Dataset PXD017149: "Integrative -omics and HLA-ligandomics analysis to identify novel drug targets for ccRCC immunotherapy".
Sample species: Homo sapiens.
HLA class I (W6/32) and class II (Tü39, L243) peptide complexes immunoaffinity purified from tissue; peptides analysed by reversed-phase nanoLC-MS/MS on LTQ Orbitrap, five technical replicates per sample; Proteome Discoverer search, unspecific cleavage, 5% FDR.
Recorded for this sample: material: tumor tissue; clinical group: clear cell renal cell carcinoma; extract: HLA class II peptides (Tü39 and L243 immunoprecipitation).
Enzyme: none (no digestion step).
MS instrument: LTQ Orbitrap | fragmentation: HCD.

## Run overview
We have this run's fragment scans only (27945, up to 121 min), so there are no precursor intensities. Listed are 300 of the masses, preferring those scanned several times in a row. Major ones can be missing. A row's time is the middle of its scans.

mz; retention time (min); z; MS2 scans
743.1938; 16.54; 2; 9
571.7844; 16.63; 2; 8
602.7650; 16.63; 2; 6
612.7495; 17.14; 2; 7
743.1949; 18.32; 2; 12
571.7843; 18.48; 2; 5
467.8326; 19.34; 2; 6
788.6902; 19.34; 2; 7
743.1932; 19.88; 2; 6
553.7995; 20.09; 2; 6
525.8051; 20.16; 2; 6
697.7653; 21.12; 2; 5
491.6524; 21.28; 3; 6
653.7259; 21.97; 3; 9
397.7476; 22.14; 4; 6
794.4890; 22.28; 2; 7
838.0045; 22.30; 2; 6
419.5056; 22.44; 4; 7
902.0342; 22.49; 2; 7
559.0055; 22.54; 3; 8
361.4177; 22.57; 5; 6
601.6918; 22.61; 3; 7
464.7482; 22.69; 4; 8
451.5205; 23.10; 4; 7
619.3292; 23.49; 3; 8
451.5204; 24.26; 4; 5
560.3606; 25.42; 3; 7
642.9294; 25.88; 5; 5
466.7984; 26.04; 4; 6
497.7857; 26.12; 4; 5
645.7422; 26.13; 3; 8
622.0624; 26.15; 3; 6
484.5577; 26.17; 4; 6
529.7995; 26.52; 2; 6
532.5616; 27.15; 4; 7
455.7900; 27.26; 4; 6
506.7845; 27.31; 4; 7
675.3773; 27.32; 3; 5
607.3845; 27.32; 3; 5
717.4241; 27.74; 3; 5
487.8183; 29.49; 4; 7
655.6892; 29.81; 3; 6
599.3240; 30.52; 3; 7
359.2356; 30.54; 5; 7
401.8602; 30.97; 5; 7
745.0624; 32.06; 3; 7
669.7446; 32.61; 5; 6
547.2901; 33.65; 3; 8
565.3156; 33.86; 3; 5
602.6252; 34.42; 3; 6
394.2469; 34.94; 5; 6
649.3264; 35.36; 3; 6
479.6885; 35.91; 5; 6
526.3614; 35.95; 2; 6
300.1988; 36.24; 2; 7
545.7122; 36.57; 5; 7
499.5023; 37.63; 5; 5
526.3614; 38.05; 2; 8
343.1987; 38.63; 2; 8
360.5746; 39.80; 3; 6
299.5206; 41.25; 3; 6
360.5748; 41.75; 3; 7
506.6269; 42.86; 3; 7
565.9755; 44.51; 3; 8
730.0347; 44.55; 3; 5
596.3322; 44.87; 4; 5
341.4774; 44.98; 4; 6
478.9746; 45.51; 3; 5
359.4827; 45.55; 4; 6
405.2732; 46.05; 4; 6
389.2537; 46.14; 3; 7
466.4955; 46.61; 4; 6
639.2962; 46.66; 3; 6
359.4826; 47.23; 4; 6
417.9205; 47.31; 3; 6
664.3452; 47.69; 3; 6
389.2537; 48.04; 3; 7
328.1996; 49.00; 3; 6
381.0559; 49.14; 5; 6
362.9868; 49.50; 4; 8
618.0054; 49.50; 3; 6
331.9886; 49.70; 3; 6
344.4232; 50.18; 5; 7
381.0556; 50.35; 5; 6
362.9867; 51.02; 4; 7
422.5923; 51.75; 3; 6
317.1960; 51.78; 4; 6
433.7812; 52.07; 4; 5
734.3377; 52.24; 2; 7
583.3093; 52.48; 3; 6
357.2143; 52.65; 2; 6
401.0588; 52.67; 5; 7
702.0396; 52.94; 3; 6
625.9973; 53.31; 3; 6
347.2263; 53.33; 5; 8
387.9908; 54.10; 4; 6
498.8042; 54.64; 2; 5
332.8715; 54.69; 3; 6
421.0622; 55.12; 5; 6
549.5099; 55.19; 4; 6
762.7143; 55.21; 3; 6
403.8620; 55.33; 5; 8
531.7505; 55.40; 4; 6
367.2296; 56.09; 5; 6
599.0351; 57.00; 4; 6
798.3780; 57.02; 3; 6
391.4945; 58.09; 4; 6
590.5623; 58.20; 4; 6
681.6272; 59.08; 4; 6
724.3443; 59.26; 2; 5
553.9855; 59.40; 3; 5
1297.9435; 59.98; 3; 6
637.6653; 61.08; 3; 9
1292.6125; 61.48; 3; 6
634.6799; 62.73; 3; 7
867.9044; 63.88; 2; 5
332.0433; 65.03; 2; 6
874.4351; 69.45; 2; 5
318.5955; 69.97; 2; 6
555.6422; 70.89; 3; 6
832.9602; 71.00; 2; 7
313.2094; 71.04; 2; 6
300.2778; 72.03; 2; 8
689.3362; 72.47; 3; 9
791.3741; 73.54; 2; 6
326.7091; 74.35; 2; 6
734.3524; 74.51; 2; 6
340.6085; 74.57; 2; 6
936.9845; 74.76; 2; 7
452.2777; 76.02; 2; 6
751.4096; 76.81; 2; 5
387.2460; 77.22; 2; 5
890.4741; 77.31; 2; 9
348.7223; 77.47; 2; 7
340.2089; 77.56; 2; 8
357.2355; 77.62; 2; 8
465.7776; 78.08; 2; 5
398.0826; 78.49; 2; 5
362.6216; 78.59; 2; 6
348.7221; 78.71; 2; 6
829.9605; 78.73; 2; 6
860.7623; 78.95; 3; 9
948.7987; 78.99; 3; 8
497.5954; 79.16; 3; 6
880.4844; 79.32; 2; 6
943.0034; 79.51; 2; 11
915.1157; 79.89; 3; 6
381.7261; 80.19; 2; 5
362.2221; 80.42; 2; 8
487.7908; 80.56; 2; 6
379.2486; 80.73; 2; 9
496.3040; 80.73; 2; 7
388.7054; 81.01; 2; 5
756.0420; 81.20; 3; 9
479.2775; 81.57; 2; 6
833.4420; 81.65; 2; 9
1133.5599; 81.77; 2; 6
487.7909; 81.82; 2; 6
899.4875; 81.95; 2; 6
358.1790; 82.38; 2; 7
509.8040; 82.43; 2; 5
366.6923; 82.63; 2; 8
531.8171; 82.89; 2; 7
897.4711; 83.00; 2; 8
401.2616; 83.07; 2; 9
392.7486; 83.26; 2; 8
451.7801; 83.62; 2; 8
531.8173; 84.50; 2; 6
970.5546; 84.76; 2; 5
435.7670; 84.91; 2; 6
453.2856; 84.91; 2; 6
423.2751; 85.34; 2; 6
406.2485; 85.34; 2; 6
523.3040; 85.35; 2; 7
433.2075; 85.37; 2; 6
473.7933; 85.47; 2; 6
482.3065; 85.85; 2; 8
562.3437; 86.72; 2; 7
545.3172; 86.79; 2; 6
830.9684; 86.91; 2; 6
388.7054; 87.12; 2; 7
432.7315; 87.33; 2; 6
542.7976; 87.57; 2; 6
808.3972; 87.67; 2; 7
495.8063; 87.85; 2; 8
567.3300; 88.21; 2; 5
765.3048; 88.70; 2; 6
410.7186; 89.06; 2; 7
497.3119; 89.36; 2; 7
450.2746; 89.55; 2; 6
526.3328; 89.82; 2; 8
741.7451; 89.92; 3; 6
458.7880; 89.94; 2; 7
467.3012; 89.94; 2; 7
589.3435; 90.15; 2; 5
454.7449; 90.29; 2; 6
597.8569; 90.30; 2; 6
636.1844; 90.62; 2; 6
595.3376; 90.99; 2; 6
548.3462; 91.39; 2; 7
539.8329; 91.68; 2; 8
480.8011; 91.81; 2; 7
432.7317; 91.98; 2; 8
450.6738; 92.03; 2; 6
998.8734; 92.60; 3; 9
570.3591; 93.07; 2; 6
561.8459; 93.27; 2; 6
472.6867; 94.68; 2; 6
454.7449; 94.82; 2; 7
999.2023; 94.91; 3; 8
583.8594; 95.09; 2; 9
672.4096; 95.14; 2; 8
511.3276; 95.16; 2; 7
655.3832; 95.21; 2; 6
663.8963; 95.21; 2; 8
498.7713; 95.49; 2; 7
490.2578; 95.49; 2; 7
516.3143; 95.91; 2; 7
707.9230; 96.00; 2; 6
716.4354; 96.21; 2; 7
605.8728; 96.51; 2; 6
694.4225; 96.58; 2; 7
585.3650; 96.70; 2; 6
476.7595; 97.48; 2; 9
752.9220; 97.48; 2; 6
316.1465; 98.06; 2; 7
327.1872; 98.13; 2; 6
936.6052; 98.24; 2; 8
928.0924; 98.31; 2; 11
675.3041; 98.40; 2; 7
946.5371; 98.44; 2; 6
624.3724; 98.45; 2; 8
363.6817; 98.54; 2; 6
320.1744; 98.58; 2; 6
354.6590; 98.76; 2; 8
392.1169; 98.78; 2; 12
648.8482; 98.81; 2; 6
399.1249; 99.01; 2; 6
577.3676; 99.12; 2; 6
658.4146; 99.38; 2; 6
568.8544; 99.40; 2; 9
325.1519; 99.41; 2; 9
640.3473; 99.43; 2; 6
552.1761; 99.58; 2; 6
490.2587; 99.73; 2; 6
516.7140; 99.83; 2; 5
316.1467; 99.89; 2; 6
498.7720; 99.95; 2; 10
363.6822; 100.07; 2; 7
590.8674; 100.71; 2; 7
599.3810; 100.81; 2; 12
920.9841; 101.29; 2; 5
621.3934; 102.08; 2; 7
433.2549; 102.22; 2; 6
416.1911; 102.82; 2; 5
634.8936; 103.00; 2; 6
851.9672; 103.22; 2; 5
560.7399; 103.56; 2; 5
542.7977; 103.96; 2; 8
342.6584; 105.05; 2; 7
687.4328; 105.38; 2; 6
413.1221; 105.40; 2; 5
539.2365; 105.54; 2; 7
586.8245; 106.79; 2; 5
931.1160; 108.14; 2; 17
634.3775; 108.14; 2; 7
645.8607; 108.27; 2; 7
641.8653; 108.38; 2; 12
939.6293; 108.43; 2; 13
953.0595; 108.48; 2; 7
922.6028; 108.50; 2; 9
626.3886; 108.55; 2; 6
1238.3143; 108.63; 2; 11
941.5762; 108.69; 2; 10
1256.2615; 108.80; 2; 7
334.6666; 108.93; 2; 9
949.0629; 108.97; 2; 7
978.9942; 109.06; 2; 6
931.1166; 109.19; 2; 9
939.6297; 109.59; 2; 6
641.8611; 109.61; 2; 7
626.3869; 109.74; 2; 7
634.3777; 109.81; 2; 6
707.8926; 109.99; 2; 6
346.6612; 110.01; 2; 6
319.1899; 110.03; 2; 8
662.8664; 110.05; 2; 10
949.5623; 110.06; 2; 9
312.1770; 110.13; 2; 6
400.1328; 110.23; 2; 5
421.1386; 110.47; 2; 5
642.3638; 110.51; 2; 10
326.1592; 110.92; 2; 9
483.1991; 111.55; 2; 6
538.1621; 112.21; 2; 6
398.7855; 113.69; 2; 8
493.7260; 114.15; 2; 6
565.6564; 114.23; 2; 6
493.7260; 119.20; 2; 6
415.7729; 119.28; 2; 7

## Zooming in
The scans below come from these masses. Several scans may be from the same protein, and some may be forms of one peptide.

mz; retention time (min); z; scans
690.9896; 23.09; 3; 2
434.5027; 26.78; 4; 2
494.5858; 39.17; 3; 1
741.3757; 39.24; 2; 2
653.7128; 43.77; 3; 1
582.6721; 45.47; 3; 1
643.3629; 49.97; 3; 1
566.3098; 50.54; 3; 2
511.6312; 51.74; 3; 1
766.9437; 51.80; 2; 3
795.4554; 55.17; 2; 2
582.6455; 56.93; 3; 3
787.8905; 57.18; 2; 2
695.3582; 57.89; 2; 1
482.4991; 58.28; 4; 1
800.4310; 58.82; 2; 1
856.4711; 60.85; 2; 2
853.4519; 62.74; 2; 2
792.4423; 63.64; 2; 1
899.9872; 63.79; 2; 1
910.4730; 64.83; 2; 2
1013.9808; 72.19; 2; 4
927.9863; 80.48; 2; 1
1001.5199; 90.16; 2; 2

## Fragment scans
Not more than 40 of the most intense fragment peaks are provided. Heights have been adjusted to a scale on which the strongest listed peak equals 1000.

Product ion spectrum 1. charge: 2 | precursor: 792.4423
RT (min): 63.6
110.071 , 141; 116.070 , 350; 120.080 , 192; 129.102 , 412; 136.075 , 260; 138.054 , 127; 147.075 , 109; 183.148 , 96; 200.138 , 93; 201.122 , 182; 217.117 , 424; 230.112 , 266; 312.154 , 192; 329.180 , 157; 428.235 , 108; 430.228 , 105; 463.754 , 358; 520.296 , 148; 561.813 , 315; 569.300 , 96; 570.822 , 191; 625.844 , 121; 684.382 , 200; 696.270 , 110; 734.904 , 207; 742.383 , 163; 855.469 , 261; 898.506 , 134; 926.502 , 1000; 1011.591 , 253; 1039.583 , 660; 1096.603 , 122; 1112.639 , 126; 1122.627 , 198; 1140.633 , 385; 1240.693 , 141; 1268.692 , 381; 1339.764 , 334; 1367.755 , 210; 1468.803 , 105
Matched peaks:
116.070	y1
217.117	y2
742.383	b7
855.469	b8
428.235	b8++
926.502	b9
463.754	b9++
1039.583	b10
520.296	b10++
1140.633	b11
570.822	b11++
1268.692	b12
1367.755	b13
684.382	b13++
1468.803	b14
734.904	b14++
1122.627	b11-H2O
561.813	b11-H2O++
625.844	b12-H2O++
329.180	a3
898.506	a9
1011.591	a10
1112.639	a11
1240.693	a12
1339.764	a13
201.122	int. VT
230.112	int. TQ
430.228	int. TQVT
Interpretation: LQDRGATLALTQVTP (confidence 0.99)
Protein: Cell surface glycoprotein MUC18 (MCAM, P43121)

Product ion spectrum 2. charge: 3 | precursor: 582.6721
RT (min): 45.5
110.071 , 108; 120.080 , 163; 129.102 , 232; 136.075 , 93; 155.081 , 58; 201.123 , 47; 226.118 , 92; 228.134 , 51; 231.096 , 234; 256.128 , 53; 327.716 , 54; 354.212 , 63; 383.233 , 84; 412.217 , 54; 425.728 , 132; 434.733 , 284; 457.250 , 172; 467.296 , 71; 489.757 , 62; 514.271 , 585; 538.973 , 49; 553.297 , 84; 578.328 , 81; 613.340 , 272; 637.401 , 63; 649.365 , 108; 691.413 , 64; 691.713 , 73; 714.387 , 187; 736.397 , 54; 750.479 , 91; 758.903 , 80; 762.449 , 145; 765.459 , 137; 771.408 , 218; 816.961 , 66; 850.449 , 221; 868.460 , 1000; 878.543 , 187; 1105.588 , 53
Matched peaks:
457.250	y4
514.271	y5
613.340	y6
714.387	y7
771.408	y8
868.460	y9
434.733	y9++
816.961	y16++
467.296	b4
750.479	b7
878.543	b8
850.449	y9-H2O
425.728	y9-H2O++
489.757	y10-H2O++
155.081	int. PG
201.123	int. TV
226.118	int. PQ
228.134	int. VQ
256.128	int. PGT
354.212	int. PQK
412.217	int. PGTVG
637.401	int. PQKIAV
Interpretation: IPQKIAVQPGTVGPQGR (confidence 0.99)
Protein: Collagen alpha-2(IV) chain (COL4A2, P08572)

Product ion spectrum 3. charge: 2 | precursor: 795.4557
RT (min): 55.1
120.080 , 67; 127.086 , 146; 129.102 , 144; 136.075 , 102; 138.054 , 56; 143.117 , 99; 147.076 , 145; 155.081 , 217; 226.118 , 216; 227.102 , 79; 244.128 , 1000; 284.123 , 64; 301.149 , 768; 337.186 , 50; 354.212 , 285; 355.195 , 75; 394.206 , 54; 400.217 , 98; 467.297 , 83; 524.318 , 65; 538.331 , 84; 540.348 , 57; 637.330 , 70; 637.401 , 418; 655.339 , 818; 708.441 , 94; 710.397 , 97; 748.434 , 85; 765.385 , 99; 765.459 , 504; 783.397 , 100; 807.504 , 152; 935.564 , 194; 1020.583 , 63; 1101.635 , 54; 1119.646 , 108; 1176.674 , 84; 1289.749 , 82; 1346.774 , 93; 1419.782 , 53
Matched peaks:
147.076	y1
244.128	y2
301.149	y3
400.217	y4
655.339	y7
783.397	y8
1419.782	y14
710.397	y14++
524.318	b5
637.401	b6
708.441	b7
807.504	b8
935.564	b9
1289.749	b13
1346.774	b14
226.118	y2-H2O
227.102	y2-NH3
284.123	y3-NH3
637.330	y7-H2O
765.385	y8-H2O
1176.674	y12-H2O
143.117	a2
127.086	int. PG-CO
155.081	int. PG
354.212	int. PQK
355.195	int. PGTV
467.297	int. IPQK
538.331	int. PQKIA
Interpretation: GIPQKIAVQPGTVGPQ (confidence 0.99)
Protein: Collagen alpha-2(IV) chain (COL4A2, P08572)

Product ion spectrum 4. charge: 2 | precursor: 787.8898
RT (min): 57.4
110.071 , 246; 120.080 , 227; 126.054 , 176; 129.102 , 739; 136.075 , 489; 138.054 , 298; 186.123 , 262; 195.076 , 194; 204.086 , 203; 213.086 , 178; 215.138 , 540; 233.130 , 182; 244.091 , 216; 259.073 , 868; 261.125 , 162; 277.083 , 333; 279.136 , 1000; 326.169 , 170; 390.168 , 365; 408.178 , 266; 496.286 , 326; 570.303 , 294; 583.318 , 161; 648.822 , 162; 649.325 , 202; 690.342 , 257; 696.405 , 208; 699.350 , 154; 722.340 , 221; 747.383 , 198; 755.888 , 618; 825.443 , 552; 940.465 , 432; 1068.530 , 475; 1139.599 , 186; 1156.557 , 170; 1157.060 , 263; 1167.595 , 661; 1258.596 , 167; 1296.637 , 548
Matched peaks:
279.136	y2
408.178	y3
496.286	b5
583.318	b6
696.405	b7
825.443	b8
940.465	b9
1068.530	b10
1167.595	b11
1296.637	b12
648.822	b12++
722.340	b13++
215.138	y2-CH4SO
261.125	y2-H2O
390.168	y3-H2O
1139.599	a11
755.888	precursor-CH4SO++
186.123	int. GK
244.091	int. DQ
259.073	int. EM(+15.99)-H2O
277.083	int. EM(+15.99)
649.325	b12++ iso1
Interpretation: (-17.03)-QAGKKSLEDQVEM(+15.99)L (confidence 0.99)
Protein: Glucosidase 2 subunit beta (PRKCSH, P14314)

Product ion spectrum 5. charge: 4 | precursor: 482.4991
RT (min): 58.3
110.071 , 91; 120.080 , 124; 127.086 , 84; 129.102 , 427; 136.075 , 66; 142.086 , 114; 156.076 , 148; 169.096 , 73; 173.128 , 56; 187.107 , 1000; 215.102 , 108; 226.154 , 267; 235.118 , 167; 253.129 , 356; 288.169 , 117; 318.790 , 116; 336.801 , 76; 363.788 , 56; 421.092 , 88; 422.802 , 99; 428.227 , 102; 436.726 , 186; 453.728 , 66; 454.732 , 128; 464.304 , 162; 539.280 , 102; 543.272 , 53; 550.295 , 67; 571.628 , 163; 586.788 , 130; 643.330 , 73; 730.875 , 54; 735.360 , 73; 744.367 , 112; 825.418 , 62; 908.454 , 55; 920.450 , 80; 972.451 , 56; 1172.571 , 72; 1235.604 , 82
Matched peaks:
453.728	y8++
226.154	b2
169.096	b3-H2O++
136.075	immonium Y
Interpretation: KPENLLYYSLDEDSKI (confidence 0.60)
Protein: Calcium/calmodulin-dependent protein kinase type 1 (CAMK1, Q14012), if the peptide is right

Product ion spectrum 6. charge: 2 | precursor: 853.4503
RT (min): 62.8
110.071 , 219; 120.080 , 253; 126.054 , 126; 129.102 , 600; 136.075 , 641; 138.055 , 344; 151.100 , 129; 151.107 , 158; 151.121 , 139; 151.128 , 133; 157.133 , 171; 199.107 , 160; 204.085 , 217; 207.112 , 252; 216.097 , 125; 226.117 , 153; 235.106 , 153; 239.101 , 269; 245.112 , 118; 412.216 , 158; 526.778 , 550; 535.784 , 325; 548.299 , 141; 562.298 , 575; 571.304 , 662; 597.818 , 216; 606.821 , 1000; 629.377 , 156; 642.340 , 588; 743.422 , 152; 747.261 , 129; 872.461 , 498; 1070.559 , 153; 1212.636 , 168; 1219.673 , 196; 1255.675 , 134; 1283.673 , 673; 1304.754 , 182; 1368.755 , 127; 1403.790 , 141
Matched peaks:
239.101	y2
629.377	b5
743.422	b6
872.461	b7
1070.559	b9
535.784	b9++
571.304	b10++
1212.636	b11
606.821	b11++
1283.673	b12
642.340	b12++
526.778	b9-H2O++
562.298	b10-H2O++
597.818	b11-H2O++
1219.673	b12-CH4SO
1403.790	b14-CH4SO
1255.675	a12
199.107	int. PT
207.112	int. AY-CO
235.106	int. AY
412.216	int. PTAAA
136.075	immonium Y
Interpretation: VM(+15.99)RIINEPTAAAIAYG (confidence 0.99)
Protein: Endoplasmic reticulum chaperone BiP (HSPA5, P11021)

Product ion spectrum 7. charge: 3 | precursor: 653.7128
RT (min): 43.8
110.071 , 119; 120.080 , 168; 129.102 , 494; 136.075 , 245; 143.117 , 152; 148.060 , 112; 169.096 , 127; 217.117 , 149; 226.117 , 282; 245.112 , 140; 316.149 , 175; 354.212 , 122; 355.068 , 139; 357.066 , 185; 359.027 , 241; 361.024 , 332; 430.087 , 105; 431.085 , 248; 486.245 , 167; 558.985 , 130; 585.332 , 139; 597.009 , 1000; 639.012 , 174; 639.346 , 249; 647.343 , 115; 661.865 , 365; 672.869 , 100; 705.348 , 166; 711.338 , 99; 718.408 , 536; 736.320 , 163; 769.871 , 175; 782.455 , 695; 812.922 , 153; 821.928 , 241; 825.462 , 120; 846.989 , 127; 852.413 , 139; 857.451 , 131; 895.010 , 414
Matched peaks:
661.865	y13++
718.408	y14++
782.455	y15++
895.010	y17++
597.009	y17+++
143.117	a2
354.212	int. PQK
Interpretation: GIPQKIAVQPGTVGPQGRR (confidence 0.60)
Protein: Collagen alpha-2(IV) chain (COL4A2, P08572), if the peptide is right

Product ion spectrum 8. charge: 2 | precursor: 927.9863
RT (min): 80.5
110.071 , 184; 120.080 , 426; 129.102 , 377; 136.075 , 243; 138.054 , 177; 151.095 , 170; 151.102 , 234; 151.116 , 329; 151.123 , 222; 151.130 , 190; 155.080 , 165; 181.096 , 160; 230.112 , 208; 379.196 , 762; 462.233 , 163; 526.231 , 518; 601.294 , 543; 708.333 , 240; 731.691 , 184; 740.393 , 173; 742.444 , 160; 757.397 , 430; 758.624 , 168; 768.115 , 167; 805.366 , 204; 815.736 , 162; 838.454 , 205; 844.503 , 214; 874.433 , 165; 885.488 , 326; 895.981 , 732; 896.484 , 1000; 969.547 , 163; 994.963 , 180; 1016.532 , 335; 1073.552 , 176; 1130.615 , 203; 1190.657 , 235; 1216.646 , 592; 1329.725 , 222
Matched peaks:
601.294	y6
757.397	y7
885.488	y8
1016.532	y9
1216.646	y11
1329.725	y12
379.196	b4
526.231	b5
462.233	b5-CH4SO
708.333	b7-H2O
181.096	a2
895.981	precursor-CH4SO++
120.080	immonium F
896.484	precursor-CH4SO++ iso1
Interpretation: (-17.03)-QPLGM(+15.99)ISLMKRPPGFSP (confidence 0.90)
Protein: Kininogen-1 (KNG1, P01042)

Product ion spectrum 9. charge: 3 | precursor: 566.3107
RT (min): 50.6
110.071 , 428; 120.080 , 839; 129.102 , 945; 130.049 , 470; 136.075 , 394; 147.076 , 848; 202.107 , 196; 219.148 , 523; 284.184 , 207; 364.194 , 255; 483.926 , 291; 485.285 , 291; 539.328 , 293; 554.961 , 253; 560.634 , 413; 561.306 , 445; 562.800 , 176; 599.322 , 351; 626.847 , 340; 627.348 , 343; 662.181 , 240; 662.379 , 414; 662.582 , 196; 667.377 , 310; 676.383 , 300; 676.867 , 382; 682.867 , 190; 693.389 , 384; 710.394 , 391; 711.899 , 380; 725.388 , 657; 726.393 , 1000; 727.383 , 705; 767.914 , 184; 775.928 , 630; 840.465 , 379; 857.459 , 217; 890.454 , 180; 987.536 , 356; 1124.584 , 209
Matched peaks:
147.076	y1
710.394	y6
857.459	y7
599.322	b5
727.383	b6
364.194	b6++
840.465	b7
987.536	b8
1124.584	b9
562.800	b9++
626.847	b10++
676.383	b11++
711.899	b12++
775.928	b13++
130.049	y1-NH3
667.377	b11-H2O++
560.634	precursor-NH3+++
485.285	int. SRIQ
110.071	immonium H
120.080	immonium F
627.348	b10++ iso1
Interpretation: NSRIQQLFHKVAQQ (confidence 0.99)
Protein: Angiopoietin-related protein 4 (ANGPTL4, Q9BY76)

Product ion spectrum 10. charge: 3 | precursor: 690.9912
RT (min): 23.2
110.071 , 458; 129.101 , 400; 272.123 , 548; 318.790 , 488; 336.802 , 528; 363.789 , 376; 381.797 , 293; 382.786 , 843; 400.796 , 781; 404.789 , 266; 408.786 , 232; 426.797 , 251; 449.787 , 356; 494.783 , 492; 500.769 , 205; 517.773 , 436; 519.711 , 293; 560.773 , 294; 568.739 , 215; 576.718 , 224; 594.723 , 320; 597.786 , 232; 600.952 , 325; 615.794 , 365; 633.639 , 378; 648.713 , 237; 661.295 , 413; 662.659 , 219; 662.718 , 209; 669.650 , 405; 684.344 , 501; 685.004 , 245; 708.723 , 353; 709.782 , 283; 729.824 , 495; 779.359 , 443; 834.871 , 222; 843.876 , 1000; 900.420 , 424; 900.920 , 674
Matched peaks:
568.739	y9++
661.295	y11++
729.824	y12++
779.359	y13++
843.876	y14++
900.420	y15++
633.639	y16+++
272.123	b3
834.871	y14-H2O++
110.071	immonium H
900.920	y15++ iso1
Interpretation: GDVIEVHGKHEERQDEHG (confidence 0.90)
Protein: Alpha-crystallin B chain (CRYAB, P02511)

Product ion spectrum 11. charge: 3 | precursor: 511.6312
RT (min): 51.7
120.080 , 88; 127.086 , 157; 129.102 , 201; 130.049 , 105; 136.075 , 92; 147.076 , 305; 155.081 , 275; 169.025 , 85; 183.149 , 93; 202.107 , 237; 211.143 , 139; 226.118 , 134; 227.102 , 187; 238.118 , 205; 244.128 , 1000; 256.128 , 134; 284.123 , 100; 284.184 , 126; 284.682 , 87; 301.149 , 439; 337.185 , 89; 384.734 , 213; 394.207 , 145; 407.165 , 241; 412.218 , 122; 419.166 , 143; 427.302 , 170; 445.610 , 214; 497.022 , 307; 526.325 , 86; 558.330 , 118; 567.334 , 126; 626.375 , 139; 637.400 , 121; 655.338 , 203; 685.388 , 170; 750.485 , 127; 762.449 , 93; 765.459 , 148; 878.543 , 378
Relative to scan 3, the neutral mass is about 57.03 Da lighter. The peaks in common include scan 3's y1, y2, y3 and y7. Shifted by that mass: that scan's b8 to 750.485 (b7 here), b9 to 878.543 (b8 here).
Matched peaks:
147.076	y1
244.128	y2
301.149	y3
655.338	y7
211.143	b2
750.485	b7
878.543	b8
567.334	b11++
130.049	y1-NH3
226.118	y2-H2O
227.102	y2-NH3
284.123	y3-NH3
558.330	b11-H2O++
685.388	b14-NH3++
183.149	a2
127.086	int. PG-CO
155.081	int. PG
238.118	int. PGT-H2O
256.128	int. PGT
412.218	int. PGTVG
637.400	int. PQKIAV
Interpretation: IPQKIAVQPGTVGPQ (confidence 0.99)
Protein: Collagen alpha-2(IV) chain (COL4A2, P08572)

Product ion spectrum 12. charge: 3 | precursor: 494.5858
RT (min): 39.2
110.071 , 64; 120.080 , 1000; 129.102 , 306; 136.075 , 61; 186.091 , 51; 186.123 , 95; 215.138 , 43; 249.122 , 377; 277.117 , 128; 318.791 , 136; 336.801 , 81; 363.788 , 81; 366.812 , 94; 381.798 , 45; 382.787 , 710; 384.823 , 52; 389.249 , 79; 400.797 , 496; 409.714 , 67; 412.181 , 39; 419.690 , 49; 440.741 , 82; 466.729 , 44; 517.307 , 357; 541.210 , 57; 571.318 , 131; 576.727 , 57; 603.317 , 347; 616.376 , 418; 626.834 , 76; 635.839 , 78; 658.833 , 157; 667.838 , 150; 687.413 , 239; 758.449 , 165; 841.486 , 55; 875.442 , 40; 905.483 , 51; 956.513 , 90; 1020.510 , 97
Matched peaks:
389.249	y3
517.307	y4
616.376	y5
687.413	y6
758.449	y7
905.483	y8
1020.510	y9
603.317	y11++
667.838	y12++
277.117	b2
215.138	y2-H2O
186.123	y3-H2O++
841.486	y8-CH4SO
956.513	y9-CH4SO
571.318	y11-CH4SO++
635.839	y12-CH4SO++
658.833	y12-H2O++
249.122	a2
120.080	immonium F
Interpretation: FEGKDM(+15.99)AAVQRTL (confidence 0.99)
Protein: Transgelin (TAGLN, Q01995)

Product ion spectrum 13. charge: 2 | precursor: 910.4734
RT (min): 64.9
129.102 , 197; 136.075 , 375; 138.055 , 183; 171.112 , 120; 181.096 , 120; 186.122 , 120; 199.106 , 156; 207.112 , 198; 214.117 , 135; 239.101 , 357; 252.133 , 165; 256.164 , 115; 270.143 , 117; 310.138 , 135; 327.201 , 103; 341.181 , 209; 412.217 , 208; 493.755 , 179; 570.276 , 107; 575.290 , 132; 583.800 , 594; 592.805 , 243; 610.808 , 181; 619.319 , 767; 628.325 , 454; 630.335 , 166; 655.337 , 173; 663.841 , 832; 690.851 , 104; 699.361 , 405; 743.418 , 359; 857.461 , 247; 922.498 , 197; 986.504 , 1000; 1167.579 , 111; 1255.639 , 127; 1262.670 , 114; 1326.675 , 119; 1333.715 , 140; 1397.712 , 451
Compared with scan 6, this peptide measures about 114.05 Da heavier. The peaks in common include that scan's y2. Shifted by that mass, divided by the ion's charge: that scan's b5 to 743.418 (b6 here), b6 to 857.461 (b7 here), b7 to 986.504 (b8 here), b9++ to 592.805 (b10++ here), b10++ to 628.325 (b11++ here).
Matched peaks:
239.101	y2
310.138	y3
214.117	b2
630.335	b5
743.418	b6
857.461	b7
986.504	b8
493.755	b8++
592.805	b10++
1255.639	b11
628.325	b11++
1326.675	b12
663.841	b12++
1397.712	b13
699.361	b13++
1167.579	b10-NH3
583.800	b10-H2O++
619.319	b11-H2O++
1262.670	b12-CH4SO
1333.715	b13-CH4SO
690.851	b13-NH3++
186.122	a2
171.112	int. PT-CO
181.096	int. PT-H2O
199.106	int. PT
252.133	int. PTA-H2O
256.164	int. AAI
270.143	int. PTA
327.201	int. AAAI
341.181	int. PTAA
412.217	int. PTAAA
136.075	immonium Y
Interpretation: NVM(+15.99)RIINEPTAAAIAYG (confidence 0.99)
Protein: Endoplasmic reticulum chaperone BiP (HSPA5, P11021)

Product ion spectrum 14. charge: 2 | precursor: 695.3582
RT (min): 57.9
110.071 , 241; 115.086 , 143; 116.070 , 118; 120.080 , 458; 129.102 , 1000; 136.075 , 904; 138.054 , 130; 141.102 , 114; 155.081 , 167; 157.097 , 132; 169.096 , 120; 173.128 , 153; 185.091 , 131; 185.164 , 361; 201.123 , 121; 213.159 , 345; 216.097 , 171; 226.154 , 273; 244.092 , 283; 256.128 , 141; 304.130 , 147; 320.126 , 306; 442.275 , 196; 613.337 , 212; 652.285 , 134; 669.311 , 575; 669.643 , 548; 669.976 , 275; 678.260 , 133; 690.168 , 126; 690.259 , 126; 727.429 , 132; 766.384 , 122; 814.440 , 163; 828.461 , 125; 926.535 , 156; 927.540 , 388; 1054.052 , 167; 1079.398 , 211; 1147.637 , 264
Matched peaks:
442.275	y4
613.337	y6
926.535	y9
244.092	b2
216.097	a2
136.075	immonium Y
Interpretation: NEGYSLIGNPVAR (confidence 0.90)
Protein: Complement component C7 (C7, P10643)

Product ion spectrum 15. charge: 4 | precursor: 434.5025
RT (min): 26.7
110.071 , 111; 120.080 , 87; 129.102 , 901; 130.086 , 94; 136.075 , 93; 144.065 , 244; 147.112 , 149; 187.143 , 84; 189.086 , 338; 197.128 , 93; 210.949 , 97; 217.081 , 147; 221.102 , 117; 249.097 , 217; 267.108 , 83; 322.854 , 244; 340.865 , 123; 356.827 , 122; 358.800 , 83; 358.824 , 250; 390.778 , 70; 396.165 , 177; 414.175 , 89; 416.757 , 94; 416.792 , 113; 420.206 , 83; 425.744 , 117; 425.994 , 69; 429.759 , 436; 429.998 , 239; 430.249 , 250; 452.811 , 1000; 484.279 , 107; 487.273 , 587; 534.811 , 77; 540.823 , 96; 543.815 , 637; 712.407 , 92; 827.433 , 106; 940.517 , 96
Matched peaks:
420.206	y4
484.279	y8++
540.823	y9++
267.108	b2
414.175	b3
249.097	b2-H2O
396.165	b3-H2O
429.998	precursor-H2O++++
110.071	immonium H
120.080	immonium F
136.075	immonium Y
430.249	precursor-H2O++++ iso1
Interpretation: EHFIKLYKKKTGKD (confidence 0.90)
Protein: Endoplasmic reticulum chaperone BiP (HSPA5, P11021)

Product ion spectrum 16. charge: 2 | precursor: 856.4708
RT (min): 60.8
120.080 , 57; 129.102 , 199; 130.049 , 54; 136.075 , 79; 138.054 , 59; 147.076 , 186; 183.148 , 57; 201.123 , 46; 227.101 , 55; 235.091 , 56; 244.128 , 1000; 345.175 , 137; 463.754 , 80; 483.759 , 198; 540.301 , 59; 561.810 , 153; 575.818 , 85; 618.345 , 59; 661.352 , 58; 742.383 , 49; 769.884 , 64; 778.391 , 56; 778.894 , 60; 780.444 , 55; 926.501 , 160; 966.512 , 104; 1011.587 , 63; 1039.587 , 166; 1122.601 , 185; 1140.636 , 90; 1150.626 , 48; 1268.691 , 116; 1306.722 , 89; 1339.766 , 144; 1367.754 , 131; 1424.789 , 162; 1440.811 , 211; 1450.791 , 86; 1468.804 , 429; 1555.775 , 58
Against scan 1, the neutral mass is about 128.06 Da heavier. Recurring here: that scan's b7, b9, b9++, b10, b11, b12, b13 and b14. Moved by the same mass: scan 1's y1 to 244.128 (y2 here), y2 to 345.175 (y3 here).
Matched peaks:
147.076	y1
244.128	y2
345.175	y3
742.383	b7
926.501	b9
463.754	b9++
1039.587	b10
1140.636	b11
1268.691	b12
1367.754	b13
1468.804	b14
130.049	y1-NH3
227.101	y2-NH3
561.810	b11-H2O++
1450.791	b14-H2O
1011.587	a10
1339.766	a13
1440.811	a14
201.123	int. VT
Interpretation: LQDRGATLALTQVTPQ (confidence 0.99)
Protein: Cell surface glycoprotein MUC18 (MCAM, P43121)

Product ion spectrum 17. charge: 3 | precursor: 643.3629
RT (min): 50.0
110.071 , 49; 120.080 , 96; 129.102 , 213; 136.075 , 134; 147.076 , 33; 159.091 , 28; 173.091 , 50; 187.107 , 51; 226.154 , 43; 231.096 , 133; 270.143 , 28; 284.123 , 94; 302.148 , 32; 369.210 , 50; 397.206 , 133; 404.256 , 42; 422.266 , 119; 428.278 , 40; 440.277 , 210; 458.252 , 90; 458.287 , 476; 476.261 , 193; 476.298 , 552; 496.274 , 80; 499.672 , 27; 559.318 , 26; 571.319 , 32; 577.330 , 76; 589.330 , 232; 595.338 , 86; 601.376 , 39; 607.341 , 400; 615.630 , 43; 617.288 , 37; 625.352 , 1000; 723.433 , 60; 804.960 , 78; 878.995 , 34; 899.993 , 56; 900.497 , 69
Matched peaks:
147.076	y1
601.376	y5
723.433	y12++
804.960	y13++
173.091	b2
577.330	y10-NH3++
302.148	b3-H2O
120.080	immonium F
136.075	immonium Y
Interpretation: ATFYFKIDNVKKARVQ (confidence 0.90)
Protein: Kininogen-1 (KNG1, P01042)

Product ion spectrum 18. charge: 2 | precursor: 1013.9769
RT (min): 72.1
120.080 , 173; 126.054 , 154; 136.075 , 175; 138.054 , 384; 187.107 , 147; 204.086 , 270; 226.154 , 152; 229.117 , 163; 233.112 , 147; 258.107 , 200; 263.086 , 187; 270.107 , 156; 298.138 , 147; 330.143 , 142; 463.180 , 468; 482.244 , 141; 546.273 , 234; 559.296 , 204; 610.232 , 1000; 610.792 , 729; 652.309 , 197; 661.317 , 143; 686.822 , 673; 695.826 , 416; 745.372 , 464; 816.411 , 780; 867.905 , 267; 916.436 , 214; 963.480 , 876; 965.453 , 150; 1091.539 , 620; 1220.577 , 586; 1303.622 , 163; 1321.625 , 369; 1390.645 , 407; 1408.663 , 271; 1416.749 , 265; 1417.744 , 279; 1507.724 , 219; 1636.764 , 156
Matched peaks:
233.112	y2
559.296	b5
745.372	b6
816.411	b7
963.480	b8
1091.539	b9
546.273	b9++
1220.577	b10
610.792	b10++
1321.625	b11
661.317	b11++
1408.663	b12
1507.724	b13
1636.764	b14
1303.622	b11-H2O
652.309	b11-H2O++
1390.645	b12-H2O
695.826	b12-H2O++
187.107	int. SV
229.117	int. VE
258.107	int. QE
120.080	immonium F
Interpretation: HPPVQWAFQETSVESAVD (confidence 0.99)
Protein: Retinoic acid receptor responder protein 2 (RARRES2, Q99969)

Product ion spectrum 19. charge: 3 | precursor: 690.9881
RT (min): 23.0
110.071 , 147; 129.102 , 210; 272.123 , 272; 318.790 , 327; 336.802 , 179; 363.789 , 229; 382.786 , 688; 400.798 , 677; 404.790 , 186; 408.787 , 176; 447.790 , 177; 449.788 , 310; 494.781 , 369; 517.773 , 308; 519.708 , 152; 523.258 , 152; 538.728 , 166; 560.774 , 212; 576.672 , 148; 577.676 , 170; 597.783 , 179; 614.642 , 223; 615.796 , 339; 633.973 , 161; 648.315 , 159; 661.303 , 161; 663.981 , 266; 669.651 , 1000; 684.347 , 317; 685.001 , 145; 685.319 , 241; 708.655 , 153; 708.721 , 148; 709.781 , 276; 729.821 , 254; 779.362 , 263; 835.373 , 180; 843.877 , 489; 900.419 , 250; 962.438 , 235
The same precursor as scan 10 and at about the same time. Shared peaks include scan 10's b3, y12++, y13++, y14++ and y15++.
Matched peaks:
729.821	y12++
779.362	y13++
843.877	y14++
900.419	y15++
272.123	b3
835.373	y14-NH3++
685.319	precursor-NH3+++
110.071	immonium H
Interpretation: GDVIEVHGKHEERQDEHG (confidence 0.90)
Protein: Alpha-crystallin B chain (CRYAB, P02511)

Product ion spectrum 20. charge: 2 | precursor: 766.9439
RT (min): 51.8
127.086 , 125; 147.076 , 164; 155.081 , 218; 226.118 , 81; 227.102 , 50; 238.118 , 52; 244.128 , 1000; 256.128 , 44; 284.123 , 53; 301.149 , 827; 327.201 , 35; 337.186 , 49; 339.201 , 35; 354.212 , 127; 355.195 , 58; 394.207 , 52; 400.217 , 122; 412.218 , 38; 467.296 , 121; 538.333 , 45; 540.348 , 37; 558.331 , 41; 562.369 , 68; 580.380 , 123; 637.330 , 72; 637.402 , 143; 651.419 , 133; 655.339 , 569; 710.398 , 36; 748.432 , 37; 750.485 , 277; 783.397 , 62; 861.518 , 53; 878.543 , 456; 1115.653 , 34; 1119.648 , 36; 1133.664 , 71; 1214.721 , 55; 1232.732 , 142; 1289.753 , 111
The same neutral mass as scan 11, in a different charge state and at about the same time. The peaks in common include that scan's b7, b8, y1, y2, y3 and y7.
Matched peaks:
147.076	y1
244.128	y2
301.149	y3
400.217	y4
655.339	y7
783.397	y8
710.398	y14++
339.201	b3
467.296	b4
580.380	b5
651.419	b6
750.485	b7
878.543	b8
1133.664	b11
1232.732	b12
1289.753	b13
226.118	y2-H2O
227.102	y2-NH3
284.123	y3-NH3
637.330	y7-H2O
562.369	b5-H2O
861.518	b8-NH3
1115.653	b11-H2O
558.331	b11-H2O++
1214.721	b12-H2O
127.086	int. PG-CO
155.081	int. PG
238.118	int. PGT-H2O
256.128	int. PGT
354.212	int. PQK
355.195	int. PGTV
412.218	int. PGTVG
538.333	int. PQKIA
637.402	int. PQKIAV
Interpretation: IPQKIAVQPGTVGPQ (confidence 0.99)
Protein: Collagen alpha-2(IV) chain (COL4A2, P08572)

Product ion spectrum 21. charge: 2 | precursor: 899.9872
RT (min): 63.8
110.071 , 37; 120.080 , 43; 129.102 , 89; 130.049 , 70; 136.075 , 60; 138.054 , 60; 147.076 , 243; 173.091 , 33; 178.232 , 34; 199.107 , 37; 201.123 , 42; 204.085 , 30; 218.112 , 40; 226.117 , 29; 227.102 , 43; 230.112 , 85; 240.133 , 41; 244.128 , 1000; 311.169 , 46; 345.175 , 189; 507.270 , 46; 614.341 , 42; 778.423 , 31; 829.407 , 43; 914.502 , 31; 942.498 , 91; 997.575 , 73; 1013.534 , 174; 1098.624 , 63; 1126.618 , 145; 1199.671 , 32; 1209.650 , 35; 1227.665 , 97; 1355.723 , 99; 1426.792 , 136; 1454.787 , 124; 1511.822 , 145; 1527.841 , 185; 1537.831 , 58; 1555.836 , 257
Relative to scan 16, this peptide measures about 87.03 Da heavier. Recurring here: scan 16's y1, y2 and y3. Moved by the same mass, divided by the ion's charge: that scan's b7 to 829.407 (b8 here), b9 to 1013.534 (b10 here), b9++ to 507.270 (b10++ here), b10 to 1126.618 (b11 here), b11 to 1227.665 (b12 here).
Matched peaks:
147.076	y1
244.128	y2
345.175	y3
201.123	b2
829.407	b8
942.498	b9
1013.534	b10
507.270	b10++
1126.618	b11
1227.665	b12
614.341	b12++
1355.723	b13
1454.787	b14
1555.836	b15
778.423	b15++
130.049	y1-NH3
226.117	y2-H2O
227.102	y2-NH3
311.169	b3-H2O
1209.650	b12-H2O
1537.831	b15-H2O
914.502	a9
1098.624	a11
1199.671	a12
1426.792	a14
1527.841	a15
173.091	int. AT
199.107	int. TP
230.112	int. TQ
Interpretation: SLQDRGATLALTQVTPQ (confidence 0.99)
Protein: Cell surface glycoprotein MUC18 (MCAM, P43121)

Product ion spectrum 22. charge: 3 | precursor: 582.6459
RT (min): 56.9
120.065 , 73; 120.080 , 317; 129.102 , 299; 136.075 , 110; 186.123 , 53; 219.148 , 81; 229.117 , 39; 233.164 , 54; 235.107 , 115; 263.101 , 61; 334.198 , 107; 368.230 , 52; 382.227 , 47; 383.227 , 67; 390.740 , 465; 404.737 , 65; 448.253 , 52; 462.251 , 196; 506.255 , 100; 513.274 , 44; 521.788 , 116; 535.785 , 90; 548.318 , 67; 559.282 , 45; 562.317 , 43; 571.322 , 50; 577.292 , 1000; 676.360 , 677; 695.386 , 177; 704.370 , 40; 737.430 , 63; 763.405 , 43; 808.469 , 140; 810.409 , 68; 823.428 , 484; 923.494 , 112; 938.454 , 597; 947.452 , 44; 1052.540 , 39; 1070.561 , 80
Matched peaks:
120.065	y1
506.255	y4
577.292	y5
676.360	y6
823.428	y7
938.454	y8
548.318	b5
695.386	b6
808.469	b7
404.737	b7++
923.494	b8
462.251	b8++
1070.561	b9
535.785	b9++
763.405	b13++
559.282	y5-H2O
120.080	b3-H2O++
368.230	b4-NH3
186.123	int. GK
229.117	int. ID
235.107	int. DF-CO
263.101	int. DF
136.075	immonium Y
Interpretation: AGKKYFIDFVARETT (confidence 0.99)
Protein: Kininogen-1 (KNG1, P01042)

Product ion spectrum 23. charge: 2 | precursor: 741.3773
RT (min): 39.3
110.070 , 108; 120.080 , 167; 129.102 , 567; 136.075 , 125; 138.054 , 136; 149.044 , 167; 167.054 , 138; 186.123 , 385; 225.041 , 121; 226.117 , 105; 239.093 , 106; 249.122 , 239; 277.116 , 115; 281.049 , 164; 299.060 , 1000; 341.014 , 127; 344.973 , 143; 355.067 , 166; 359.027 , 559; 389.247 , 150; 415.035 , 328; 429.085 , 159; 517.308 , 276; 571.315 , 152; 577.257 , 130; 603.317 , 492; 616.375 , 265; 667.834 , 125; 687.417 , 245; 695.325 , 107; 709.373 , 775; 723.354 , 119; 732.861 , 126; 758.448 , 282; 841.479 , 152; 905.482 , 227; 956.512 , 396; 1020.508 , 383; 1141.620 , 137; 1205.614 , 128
Same neutral mass as scan 12, in a different charge state and at about the same time. Recurring here: that scan's y4, y5, y6, y7, y8, y9, y11++ and y12++.
Matched peaks:
389.247	y3
517.308	y4
616.375	y5
687.417	y6
758.448	y7
905.482	y8
1020.508	y9
1205.614	y11
603.317	y11++
667.834	y12++
277.116	b2
577.257	b5
841.479	y8-CH4SO
956.512	y9-CH4SO
1141.620	y11-CH4SO
571.315	y11-CH4SO++
249.122	a2
709.373	precursor-CH4SO++
732.861	precursor-NH3++
120.080	immonium F
Interpretation: FEGKDM(+15.99)AAVQRTL (confidence 0.99)
Protein: Transgelin (TAGLN, Q01995)

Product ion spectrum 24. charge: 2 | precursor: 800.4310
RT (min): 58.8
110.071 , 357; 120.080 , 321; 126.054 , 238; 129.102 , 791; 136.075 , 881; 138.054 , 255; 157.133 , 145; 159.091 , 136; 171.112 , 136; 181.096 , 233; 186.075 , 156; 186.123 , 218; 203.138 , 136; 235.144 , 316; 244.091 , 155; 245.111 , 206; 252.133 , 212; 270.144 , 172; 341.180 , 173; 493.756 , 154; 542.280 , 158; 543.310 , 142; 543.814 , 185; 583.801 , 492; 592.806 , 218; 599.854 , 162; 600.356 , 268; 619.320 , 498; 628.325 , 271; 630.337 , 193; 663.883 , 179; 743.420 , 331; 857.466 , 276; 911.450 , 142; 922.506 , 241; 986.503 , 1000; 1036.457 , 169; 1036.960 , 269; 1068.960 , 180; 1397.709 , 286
Compared with scan 13, this peptide measures about 220.08 Da lighter. Recurring here: scan 13's b5, b6, b7, b8, b8++, b10++, b11++ and b13.
Matched peaks:
203.138	y2
630.337	b5
743.420	b6
857.466	b7
986.503	b8
493.756	b8++
542.280	b9++
592.806	b10++
628.325	b11++
1397.709	b13
922.506	b8-CH4SO
583.801	b10-H2O++
619.320	b11-H2O++
186.123	a2
252.133	int. PTA-H2O
270.144	int. PTA
341.180	int. PTAA
Interpretation: NVM(+15.99)RIINEPTAAAIA (confidence 0.99)
Protein: Endoplasmic reticulum chaperone BiP (HSPA5, P11021)

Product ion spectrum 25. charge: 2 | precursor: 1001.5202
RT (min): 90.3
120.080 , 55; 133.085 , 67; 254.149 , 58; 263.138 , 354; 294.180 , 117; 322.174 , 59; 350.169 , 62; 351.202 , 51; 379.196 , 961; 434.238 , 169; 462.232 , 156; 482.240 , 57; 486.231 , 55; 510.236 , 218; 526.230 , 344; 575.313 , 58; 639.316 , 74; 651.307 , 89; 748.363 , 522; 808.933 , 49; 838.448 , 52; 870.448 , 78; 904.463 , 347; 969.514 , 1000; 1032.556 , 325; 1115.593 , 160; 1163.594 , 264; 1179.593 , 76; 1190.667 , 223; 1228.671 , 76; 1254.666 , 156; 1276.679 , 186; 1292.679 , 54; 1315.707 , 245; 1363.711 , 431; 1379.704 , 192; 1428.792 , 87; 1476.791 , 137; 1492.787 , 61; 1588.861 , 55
Against scan 8, this peptide measures about 147.07 Da heavier. Recurring here: scan 8's b4 and b5. Moved by the same mass: scan 8's y6 to 748.363 (y7 here), y7 to 904.463 (y8 here), y8 to 1032.556 (y9 here), y9 to 1163.594 (y10 here), y11 to 1363.711 (y12 here).
Matched peaks:
263.138	y2
350.169	y3
651.307	y6
748.363	y7
904.463	y8
1032.556	y9
1163.594	y10
1276.679	y11
1363.711	y12
1476.791	y13
322.174	b3
379.196	b4
526.230	b5
639.316	b6
1254.666	b11
870.448	b16++
462.232	b5-CH4SO
575.313	b6-CH4SO
1190.667	b11-CH4SO
1588.861	b15-CH4SO
294.180	a3
351.202	a4
969.514	precursor-CH4SO++
486.231	int. PPGFS
120.080	immonium F
Interpretation: (-17.03)-QPLGM(+15.99)ISLMKRPPGFSPF (confidence 0.95)
Protein: Kininogen-1 (KNG1, P01042)

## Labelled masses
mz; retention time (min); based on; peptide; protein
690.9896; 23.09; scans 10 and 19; GDVIEVHGKHEERQDEHG; CRYAB
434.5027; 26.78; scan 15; EHFIKLYKKKTGKD; HSPA5
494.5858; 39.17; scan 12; FEGKDM(+15.99)AAVQRTL; TAGLN
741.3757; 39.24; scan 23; FEGKDM(+15.99)AAVQRTL; TAGLN
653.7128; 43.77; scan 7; GIPQKIAVQPGTVGPQGRR (uncertain); COL4A2, if the peptide is right
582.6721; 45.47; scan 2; IPQKIAVQPGTVGPQGR; COL4A2
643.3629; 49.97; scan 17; ATFYFKIDNVKKARVQ; KNG1
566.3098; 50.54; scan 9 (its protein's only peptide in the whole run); NSRIQQLFHKVAQQ; ANGPTL4 (rests on one peptide)
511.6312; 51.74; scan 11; IPQKIAVQPGTVGPQ; COL4A2
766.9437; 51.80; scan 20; IPQKIAVQPGTVGPQ; COL4A2
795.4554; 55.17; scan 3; GIPQKIAVQPGTVGPQ; COL4A2
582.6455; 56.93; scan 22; AGKKYFIDFVARETT; KNG1
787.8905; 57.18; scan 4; (-17.03)-QAGKKSLEDQVEM(+15.99)L; PRKCSH
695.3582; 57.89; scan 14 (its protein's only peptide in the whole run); NEGYSLIGNPVAR; C7 (rests on one peptide)
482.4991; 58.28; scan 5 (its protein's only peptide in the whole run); KPENLLYYSLDEDSKI (uncertain); CAMK1, if the peptide is right (rests on one peptide)
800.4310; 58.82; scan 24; NVM(+15.99)RIINEPTAAAIA; HSPA5
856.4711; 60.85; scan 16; LQDRGATLALTQVTPQ; MCAM
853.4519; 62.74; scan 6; VM(+15.99)RIINEPTAAAIAYG; HSPA5
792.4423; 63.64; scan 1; LQDRGATLALTQVTP; MCAM
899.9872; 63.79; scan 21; SLQDRGATLALTQVTPQ; MCAM
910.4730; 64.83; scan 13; NVM(+15.99)RIINEPTAAAIAYG; HSPA5
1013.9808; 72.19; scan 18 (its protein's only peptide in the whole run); HPPVQWAFQETSVESAVD; RARRES2 (rests on one peptide)
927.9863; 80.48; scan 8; (-17.03)-QPLGM(+15.99)ISLMKRPPGFSP; KNG1
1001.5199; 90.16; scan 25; (-17.03)-QPLGM(+15.99)ISLMKRPPGFSPF; KNG1

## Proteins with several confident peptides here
- Scans 1, 16 and 21: 3 peptides of Cell surface glycoprotein MUC18 (MCAM, P43121). These scans cover residues 93-109 of its 646 residues.
- Scans 2, 3, 11 and 20: 3 peptides of Collagen alpha-2(IV) chain (COL4A2, P08572). These scans cover residues 1392-1409 of its 1712 residues. Scan 7 may belong here too.
- Scans 6, 13, 15 and 24: 4 peptides of Endoplasmic reticulum chaperone BiP (HSPA5, P11021). These scans cover residues 194-210 and 264-277 of its 654 residues.
- Scans 8, 17, 22 and 25: 4 peptides of Kininogen-1 (KNG1, P01042). These scans cover residues 295-310, 313-327 and 371-388 of its 644 residues.